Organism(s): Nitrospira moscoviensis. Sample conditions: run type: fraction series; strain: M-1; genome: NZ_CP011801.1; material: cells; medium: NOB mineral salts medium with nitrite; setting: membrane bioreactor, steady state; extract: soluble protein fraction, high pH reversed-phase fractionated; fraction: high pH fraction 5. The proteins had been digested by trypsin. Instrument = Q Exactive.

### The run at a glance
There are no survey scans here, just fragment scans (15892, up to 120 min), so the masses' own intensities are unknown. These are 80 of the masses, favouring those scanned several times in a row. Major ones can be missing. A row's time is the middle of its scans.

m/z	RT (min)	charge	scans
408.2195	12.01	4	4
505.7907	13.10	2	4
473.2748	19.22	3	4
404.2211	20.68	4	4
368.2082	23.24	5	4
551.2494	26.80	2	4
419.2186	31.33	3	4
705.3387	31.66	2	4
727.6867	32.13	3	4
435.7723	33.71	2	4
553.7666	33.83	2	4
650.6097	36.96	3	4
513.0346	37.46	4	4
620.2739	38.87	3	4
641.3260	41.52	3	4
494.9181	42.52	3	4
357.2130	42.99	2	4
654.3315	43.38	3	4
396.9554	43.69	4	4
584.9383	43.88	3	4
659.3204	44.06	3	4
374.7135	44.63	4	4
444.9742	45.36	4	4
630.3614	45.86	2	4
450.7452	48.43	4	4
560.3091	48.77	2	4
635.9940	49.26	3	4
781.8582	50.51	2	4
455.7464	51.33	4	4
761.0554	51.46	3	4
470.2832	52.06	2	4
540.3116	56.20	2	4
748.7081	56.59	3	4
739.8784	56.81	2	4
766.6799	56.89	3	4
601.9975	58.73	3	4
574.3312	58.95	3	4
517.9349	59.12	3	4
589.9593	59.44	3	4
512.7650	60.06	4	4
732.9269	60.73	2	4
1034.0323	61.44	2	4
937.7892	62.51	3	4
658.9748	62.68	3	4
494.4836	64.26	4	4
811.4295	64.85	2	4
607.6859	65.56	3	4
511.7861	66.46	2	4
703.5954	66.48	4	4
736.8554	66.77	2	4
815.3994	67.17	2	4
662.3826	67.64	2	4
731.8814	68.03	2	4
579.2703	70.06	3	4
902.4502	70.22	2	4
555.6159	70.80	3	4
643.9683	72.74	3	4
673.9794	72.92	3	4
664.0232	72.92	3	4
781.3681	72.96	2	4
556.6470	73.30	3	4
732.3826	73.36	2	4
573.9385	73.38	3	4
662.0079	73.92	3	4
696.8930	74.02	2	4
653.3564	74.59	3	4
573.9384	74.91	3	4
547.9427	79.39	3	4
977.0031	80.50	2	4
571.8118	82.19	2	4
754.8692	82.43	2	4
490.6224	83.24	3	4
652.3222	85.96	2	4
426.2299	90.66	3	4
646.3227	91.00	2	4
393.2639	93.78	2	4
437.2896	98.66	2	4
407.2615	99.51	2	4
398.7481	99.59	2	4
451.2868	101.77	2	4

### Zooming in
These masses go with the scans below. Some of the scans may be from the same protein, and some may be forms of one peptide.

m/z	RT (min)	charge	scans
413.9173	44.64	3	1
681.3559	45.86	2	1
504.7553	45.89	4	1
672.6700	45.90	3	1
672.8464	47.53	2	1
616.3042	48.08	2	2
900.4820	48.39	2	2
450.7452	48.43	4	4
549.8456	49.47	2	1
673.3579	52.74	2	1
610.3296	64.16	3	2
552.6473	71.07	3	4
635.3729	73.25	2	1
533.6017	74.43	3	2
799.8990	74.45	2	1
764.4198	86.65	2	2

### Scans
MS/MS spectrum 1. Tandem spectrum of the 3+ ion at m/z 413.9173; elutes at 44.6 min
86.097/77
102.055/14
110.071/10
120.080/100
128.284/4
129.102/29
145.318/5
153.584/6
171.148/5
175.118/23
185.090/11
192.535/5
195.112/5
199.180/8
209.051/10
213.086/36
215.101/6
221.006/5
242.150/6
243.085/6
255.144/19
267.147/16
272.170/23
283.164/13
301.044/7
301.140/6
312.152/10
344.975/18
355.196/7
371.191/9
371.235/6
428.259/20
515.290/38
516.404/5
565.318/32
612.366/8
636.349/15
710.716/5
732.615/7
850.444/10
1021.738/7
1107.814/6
Candidates:
1) KLLQELSGVPR (near certain)
Matched peaks:
86.097  immonium L/I
102.055  immonium E
175.118  y1
255.144  y2-NH3
272.170  y2
371.191  internal LQE
371.235  y3
428.259  y4
515.290  y5
612.366  b5

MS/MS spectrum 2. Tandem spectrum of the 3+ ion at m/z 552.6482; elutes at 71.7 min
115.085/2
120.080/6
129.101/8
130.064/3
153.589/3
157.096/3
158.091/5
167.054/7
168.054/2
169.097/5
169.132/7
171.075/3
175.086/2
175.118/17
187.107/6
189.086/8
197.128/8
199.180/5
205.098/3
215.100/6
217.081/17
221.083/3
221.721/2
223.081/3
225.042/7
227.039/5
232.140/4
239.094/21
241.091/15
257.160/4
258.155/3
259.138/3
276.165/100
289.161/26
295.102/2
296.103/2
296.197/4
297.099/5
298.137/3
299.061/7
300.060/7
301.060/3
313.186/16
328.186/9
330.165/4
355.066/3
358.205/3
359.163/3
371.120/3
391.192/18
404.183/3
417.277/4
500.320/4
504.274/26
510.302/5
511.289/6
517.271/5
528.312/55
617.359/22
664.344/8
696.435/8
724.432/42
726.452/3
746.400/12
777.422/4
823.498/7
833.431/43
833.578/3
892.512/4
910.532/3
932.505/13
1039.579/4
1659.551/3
Candidates:
1) KQTGLPVVSEILDTR (near certain)
Matched peaks:
120.080  b2-H2O++
158.091  y1-NH3
169.097  internal VS-H2O
169.132  internal PV-CO
175.118  y1
187.107  internal VS
189.086  internal SE-CO
197.128  internal PV
217.081  internal SE
257.160  b2
258.155  y2-H2O
259.138  y2-NH3
276.165  y2
296.197  internal PVV
313.186  b6++
330.165  internal SEI
358.205  b3
391.192  y3
500.320  a5
504.274  y4
510.302  b5-H2O
511.289  b5-NH3
528.312  b5
617.359  y5
696.435  a7
724.432  b7
746.400  y6
823.498  b8
833.431  y7
892.512  b9-H2O
910.532  b9
932.505  y8
1039.579  b10

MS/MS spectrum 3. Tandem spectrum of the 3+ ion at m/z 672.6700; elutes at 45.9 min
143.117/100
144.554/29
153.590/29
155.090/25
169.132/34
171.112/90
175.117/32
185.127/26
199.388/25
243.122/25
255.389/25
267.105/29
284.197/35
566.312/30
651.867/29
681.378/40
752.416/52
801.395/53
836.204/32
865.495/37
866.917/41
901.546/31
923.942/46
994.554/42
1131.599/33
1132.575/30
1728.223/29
Candidates:
1) VALMSGNPDHELAAHGIQR (near certain)
Matched peaks:
143.117  a2
171.112  b2
175.117  y1
185.127  internal AL
284.197  b3
566.312  y10++
681.378  y6
752.416  y7
801.395  y15++
865.495  y8
866.917  y16++
994.554  y9
1131.599  y10

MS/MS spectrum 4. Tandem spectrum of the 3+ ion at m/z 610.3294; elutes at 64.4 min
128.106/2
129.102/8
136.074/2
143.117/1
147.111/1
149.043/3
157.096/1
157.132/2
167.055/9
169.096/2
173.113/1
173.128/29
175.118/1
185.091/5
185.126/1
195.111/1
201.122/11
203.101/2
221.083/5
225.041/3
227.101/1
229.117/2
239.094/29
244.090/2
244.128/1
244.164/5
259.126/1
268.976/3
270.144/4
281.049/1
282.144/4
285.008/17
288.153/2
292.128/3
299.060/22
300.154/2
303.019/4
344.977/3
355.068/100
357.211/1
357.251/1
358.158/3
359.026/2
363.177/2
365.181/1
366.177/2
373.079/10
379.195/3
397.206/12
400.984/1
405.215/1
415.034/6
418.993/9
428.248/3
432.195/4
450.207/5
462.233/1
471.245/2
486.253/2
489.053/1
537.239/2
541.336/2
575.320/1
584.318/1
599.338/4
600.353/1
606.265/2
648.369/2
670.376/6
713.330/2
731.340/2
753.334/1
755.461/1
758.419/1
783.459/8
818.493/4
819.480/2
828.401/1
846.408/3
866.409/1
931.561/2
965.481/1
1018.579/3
Candidates:
1) ALKDLEILSPAGHSPPSP (very likely)
Matched peaks:
157.132  a2
185.091  y2-H2O
185.126  b2
203.101  y2
282.144  y3-H2O
300.154  y3
366.177  y8-H2O++
379.195  y4-H2O
397.206  y4
428.248  b4
541.336  b5
670.376  b6
731.340  y8-H2O
755.461  a7
783.459  b7
828.401  y9-H2O
846.408  y9
Probably mixed in: AGDIVGDHTVLFGGMGER, 3+, precursor 610.96. Ions: y1 175.118, b3 244.090, y6 606.265, y7 753.334, y9 965.481

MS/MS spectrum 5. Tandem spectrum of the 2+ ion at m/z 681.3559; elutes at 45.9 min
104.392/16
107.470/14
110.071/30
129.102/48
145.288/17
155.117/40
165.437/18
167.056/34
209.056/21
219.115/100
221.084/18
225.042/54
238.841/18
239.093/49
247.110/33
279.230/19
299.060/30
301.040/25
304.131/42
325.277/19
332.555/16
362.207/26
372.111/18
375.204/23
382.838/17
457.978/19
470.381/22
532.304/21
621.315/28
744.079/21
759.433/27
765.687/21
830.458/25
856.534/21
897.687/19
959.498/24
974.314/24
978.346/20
Candidates:
1) M(ox)VGVEAGGLGIASGK (near certain)
Matched peaks:
129.102  y1-H2O
219.115  a2
247.110  b2
304.131  b3
362.207  y4
532.304  y6
759.433  y9
830.458  y10
959.498  y11

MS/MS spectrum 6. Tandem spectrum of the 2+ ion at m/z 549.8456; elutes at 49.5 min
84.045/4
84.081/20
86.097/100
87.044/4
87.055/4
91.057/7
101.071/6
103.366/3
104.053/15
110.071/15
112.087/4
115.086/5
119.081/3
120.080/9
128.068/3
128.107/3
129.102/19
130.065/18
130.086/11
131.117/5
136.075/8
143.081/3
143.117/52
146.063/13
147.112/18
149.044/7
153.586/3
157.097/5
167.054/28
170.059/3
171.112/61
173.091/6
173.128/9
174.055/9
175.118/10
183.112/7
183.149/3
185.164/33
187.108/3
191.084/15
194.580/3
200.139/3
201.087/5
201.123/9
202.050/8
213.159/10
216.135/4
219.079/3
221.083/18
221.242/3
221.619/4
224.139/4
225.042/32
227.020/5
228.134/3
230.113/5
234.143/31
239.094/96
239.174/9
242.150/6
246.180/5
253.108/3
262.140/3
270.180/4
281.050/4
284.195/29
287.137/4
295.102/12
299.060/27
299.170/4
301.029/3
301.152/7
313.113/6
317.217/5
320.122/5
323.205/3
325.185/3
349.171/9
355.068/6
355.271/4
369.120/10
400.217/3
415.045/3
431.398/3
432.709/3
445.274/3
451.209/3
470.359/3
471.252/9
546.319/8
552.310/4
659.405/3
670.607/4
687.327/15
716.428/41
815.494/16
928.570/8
Candidates:
1) AVLVGLTQAVK (near certain)
Matched peaks:
84.045  immonium Q-NH3
84.081  immonium K-NH3
86.097  immonium L/I
101.071  immonium Q
129.102  y1-H2O
130.086  y1-NH3
143.117  a2
147.112  y1
171.112  b2
246.180  y2
270.180  internal LVG
284.195  b3
299.170  internal QAV
301.152  internal TQA
317.217  y3
400.217  internal GLTQ
445.274  y4
546.319  y5
659.405  y6
716.428  y7
815.494  y8
928.570  y9

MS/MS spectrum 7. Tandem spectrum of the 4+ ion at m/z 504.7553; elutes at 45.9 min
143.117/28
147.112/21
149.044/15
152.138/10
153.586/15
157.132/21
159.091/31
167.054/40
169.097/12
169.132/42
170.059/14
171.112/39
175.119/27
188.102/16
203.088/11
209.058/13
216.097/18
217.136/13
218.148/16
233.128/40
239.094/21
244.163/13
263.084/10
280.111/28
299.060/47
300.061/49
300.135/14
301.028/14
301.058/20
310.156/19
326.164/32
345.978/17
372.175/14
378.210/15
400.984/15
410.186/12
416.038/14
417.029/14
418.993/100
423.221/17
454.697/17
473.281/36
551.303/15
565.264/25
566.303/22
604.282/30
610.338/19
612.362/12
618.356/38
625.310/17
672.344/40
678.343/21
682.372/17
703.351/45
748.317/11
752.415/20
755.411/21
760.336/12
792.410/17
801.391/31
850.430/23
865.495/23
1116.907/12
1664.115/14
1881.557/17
Same neutral mass as scan 3, at another charge and at about the same time. The peaks in common include that scan's b2, y1, y7, y8, y10++ and y15++.
Candidates:
1) VALMSGNPDHELAAHGIQR (near certain)
Matched peaks:
143.117  a2
171.112  b2
175.119  y1
473.281  y4
566.303  y10++
610.338  y5
672.344  y12++
752.415  y7
801.391  y15++
865.495  y8

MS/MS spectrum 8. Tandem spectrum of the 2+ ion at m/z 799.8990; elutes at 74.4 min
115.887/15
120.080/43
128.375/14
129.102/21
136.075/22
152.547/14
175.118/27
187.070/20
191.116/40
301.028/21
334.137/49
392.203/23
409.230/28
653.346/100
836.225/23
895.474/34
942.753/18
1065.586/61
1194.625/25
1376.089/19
Candidates:
1) AFDAEGIEIPFPHR (near certain)
Matched peaks:
120.080  immonium F
175.118  y1
187.070  internal DA
191.116  a2
334.137  b3
392.203  y3-NH3
409.230  y3
653.346  y5
895.474  y7
1065.586  y9
1194.625  y10

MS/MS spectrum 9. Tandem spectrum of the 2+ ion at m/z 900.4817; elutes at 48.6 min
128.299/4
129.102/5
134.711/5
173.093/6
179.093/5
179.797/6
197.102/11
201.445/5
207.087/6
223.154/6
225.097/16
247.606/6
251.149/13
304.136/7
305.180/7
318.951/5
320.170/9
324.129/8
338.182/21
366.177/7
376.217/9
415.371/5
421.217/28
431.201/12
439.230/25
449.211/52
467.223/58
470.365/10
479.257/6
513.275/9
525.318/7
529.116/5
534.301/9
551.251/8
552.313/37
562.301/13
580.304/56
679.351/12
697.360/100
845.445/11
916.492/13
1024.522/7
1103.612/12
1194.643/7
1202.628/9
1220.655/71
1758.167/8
Candidates:
1) ELSHLPVIVDPSHATGK (near certain)
Matched peaks:
129.102  y1-H2O
173.093  internal AT
197.102  internal SH-CO
207.087  internal SH-H2O
223.154  internal HL-CO
225.097  internal SH
251.149  internal HL
305.180  y3
320.170  internal LSH-H2O
338.182  internal LSH
376.217  y4
439.230  a4
449.211  b4-H2O
467.223  b4
513.275  y5
551.251  internal PSHATG
552.313  a5
562.301  y11++
580.304  b5
679.351  y7-H2O
697.360  y7
1103.612  b10
1220.655  y12

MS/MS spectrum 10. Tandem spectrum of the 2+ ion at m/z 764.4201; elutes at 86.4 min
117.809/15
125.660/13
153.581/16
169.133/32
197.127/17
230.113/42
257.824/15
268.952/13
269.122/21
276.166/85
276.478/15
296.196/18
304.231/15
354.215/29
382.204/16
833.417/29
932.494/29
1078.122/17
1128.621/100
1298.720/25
Compared with scan 2, this peptide measures about 128.10 Da lighter. Recurring here: scan 2's y2 and y8. Moved by the same mass: that scan's b3 to 230.113 (b2 here).
Candidates:
1) QTGLPVVSEILDTR (very likely)
Matched peaks:
169.133  internal PV-CO
197.127  internal PV
230.113  b2
269.122  b3-H2O
276.166  y2
296.196  internal PVV
382.204  b4-H2O
932.494  y8
1128.621  y10
1298.720  y12

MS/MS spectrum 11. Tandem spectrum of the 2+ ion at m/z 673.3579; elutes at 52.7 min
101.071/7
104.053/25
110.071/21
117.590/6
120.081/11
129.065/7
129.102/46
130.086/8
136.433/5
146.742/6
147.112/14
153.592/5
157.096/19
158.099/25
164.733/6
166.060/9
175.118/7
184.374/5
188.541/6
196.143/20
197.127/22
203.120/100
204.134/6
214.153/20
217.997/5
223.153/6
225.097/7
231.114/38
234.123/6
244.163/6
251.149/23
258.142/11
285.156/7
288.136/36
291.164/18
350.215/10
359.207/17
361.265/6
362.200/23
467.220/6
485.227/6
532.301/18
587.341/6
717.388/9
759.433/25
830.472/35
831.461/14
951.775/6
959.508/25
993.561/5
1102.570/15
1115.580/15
Relative to scan 5, this peptide measures about 16.00 Da lighter. The peaks in common include that scan's y4, y6, y9, y10 and y11. Shifted by that mass: scan 5's b2 to 231.114, b3 to 288.136.
Candidates:
1) MVGVEAGGLGIASGK (near certain)
Matched peaks:
101.071  internal AG-CO
104.053  immonium M
129.065  internal AG
129.102  y1-H2O
130.086  y1-NH3
147.112  y1
157.096  internal VG
203.120  a2
204.134  y2
231.114  b2
288.136  b3
291.164  y3
362.200  y4
532.301  y6
759.433  y9
830.472  y10
959.508  y11

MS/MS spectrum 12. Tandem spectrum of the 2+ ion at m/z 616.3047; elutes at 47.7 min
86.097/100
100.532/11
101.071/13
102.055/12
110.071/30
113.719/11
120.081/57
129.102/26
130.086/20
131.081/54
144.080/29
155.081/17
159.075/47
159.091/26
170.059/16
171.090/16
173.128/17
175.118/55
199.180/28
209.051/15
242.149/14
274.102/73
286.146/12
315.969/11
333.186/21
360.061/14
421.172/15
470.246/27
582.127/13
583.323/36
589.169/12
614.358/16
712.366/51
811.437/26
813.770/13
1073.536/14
Candidates:
1) SADFVELHTGR (near certain)
Matched peaks:
86.097  immonium L/I
102.055  immonium E
110.071  immonium H
120.081  immonium F
131.081  a2
159.075  b2
175.118  y1
274.102  b3
333.186  y3
421.172  b4
470.246  y4
583.323  y5
712.366  y6
811.437  y7
1073.536  y9

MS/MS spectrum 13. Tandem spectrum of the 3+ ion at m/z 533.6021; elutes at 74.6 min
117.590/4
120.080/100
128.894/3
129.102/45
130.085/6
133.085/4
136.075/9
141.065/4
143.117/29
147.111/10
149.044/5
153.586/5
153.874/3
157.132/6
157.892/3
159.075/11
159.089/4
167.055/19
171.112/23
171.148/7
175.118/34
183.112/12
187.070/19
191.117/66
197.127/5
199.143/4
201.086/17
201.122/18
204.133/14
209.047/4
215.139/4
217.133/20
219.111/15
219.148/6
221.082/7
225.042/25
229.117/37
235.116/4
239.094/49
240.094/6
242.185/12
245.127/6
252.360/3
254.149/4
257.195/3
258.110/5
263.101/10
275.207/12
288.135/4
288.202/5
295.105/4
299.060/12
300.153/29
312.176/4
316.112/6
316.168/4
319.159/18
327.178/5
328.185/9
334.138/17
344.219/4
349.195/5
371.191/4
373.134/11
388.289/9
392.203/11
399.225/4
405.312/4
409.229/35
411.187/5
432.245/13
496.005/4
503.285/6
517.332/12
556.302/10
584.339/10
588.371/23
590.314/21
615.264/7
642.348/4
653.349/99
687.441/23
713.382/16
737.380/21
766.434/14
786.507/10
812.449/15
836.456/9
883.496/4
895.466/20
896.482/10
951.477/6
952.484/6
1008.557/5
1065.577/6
The same neutral mass as scan 8, in a different charge state and at about the same time. Shared peaks include that scan's b3, y1, y3, y5, y7 and y9.
Candidates:
1) AFDAEGIEIPFPHR (near certain)
Matched peaks:
120.080  immonium F
175.118  y1
191.117  a2
219.111  b2
300.153  internal EGI
312.176  y2
316.112  internal DAE
327.178  y5++
334.138  b3
371.191  internal AEGI
373.134  internal DAEG
392.203  y3-NH3
409.229  y3
556.302  y4
653.349  y5
766.434  y6
895.466  y7
1008.557  y8
1065.577  y9
Probably mixed in: GIDKAVEVVVAELKK, 3+, precursor 533.32. Ions: y1 147.111, b2 171.112, y2 275.207, y3 388.289, y4 517.332, b6 584.339, y5 588.371, y6 687.441, b7 713.382, y7 786.507, b8 812.449

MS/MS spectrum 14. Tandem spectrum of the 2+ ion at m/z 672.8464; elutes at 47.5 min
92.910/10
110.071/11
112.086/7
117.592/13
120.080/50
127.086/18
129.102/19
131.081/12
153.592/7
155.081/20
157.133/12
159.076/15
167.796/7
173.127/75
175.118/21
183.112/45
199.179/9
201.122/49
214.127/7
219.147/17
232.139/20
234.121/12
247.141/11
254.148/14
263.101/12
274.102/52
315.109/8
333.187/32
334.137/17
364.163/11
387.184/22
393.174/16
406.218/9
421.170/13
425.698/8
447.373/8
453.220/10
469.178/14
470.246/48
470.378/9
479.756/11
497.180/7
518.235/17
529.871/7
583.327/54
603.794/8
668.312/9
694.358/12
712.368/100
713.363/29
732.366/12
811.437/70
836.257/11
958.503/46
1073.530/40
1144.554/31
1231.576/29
Against scan 12, this peptide measures about 113.08 Da heavier. The peaks in common include scan 12's y1, y3, y4, y5, y6, y7 and y9. Moved by the same mass: scan 12's b3 to 387.184 (b4 here).
Candidates:
1) ISADFVELHTGR (near certain)
Matched peaks:
110.071  immonium H
112.086  immonium R-NH3
120.080  immonium F
131.081  internal SA-CO
159.076  internal SA
173.127  a2
175.118  y1
183.112  b2-H2O
201.122  b2
214.127  y2-H2O
219.147  internal FV-CO
232.139  y2
247.141  internal FV
254.148  b3-H2O
263.101  internal DF
274.102  internal SAD
333.187  y3
334.137  internal ADF
387.184  b4
406.218  y7++
421.170  internal SADF
453.220  y4-NH3
470.246  y4
479.756  y8++
583.327  y5
694.358  y6-H2O
712.368  y6
811.437  y7
958.503  y8
1073.530  y9

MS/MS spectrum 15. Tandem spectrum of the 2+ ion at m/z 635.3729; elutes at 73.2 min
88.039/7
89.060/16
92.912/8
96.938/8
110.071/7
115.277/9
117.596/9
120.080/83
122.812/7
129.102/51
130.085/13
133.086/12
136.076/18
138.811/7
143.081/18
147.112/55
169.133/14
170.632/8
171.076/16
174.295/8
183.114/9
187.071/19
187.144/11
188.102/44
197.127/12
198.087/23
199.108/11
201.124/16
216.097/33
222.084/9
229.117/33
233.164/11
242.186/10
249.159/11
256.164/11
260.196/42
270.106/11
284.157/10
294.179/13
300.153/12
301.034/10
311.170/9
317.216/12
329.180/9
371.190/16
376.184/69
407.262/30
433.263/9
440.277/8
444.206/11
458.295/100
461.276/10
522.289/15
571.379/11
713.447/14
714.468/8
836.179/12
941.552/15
Candidates:
1) NTLDLAAIPTLK (near certain)
Matched peaks:
88.039  immonium D
129.102  y1-H2O
130.085  y1-NH3
147.112  y1
188.102  a2
198.087  b2-H2O
216.097  b2
242.186  y2-H2O
256.164  internal LAA
260.196  y2
300.153  internal DLA
311.170  b3-H2O
329.180  b3
371.190  internal DLAA
444.206  b4
458.295  y4
571.379  y5
713.447  y7

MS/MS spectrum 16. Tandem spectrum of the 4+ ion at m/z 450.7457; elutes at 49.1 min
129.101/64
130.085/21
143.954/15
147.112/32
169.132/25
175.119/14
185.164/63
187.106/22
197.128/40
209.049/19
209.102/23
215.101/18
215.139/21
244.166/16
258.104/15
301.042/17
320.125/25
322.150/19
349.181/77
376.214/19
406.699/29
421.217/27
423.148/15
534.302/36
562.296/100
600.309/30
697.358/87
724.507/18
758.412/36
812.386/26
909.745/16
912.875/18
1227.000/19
Candidates:
1) ELSHLPVIVDPSHATGK (very likely)
Matched peaks:
129.101  y1-H2O
130.085  y1-NH3
147.112  y1
169.132  internal PV-CO
187.106  y2-NH3
197.128  internal PV
209.102  internal HA
215.101  internal VD
215.139  a2
322.150  internal PSH
349.181  y7++
376.214  y4
406.699  y8++
562.296  b5-H2O
600.309  y6
697.358  y7
758.412  b7-H2O
812.386  y8

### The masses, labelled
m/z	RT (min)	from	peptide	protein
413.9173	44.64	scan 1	KLLQELSGVPR	dITP/XTP pyrophosphatase (A0A0K2GDU1)
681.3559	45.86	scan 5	M(ox)VGVEAGGLGIASGK	trpB
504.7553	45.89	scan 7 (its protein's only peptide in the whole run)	VALMSGNPDHELAAHGIQR	Putative Response Regulator (A0A0K2GGH4) (rests on one peptide)
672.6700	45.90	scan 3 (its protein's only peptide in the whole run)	VALMSGNPDHELAAHGIQR	Putative Response Regulator (A0A0K2GGH4) (rests on one peptide)
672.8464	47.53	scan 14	ISADFVELHTGR	pdxJ
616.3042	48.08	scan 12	SADFVELHTGR	pdxJ
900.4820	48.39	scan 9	ELSHLPVIVDPSHATGK	aroF
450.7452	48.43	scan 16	ELSHLPVIVDPSHATGK	aroF
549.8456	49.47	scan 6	AVLVGLTQAVK	pdxJ
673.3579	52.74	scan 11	MVGVEAGGLGIASGK	trpB
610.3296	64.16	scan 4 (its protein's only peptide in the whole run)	ALKDLEILSPAGHSPPSP	Tetratricopeptide repeat protein (A0A0K2GGZ1) (rests on one peptide)
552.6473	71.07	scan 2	KQTGLPVVSEILDTR	aroF
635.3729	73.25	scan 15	NTLDLAAIPTLK	aroF
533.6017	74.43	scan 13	AFDAEGIEIPFPHR	Putative Small-conductance mechanosensitive ion channel (A0A0K2GI23)
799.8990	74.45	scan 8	AFDAEGIEIPFPHR	Putative Small-conductance mechanosensitive ion channel (A0A0K2GI23)
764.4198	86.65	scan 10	QTGLPVVSEILDTR	aroF

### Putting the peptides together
- Scans 2, 9, 10, 15 and 16: 4 peptides of Phospho-2-dehydro-3-deoxyheptonate aldolase (aroF, A0A0K2G860). These scans cover residues 155-169 and 248-276 of its 337 residues.
- Scans 6, 12 and 14: 3 peptides of Pyridoxine 5'-phosphate synthase (pdxJ, A0A0K2GIY9). These scans cover residues 145-156 and 220-230 of its 237 residues.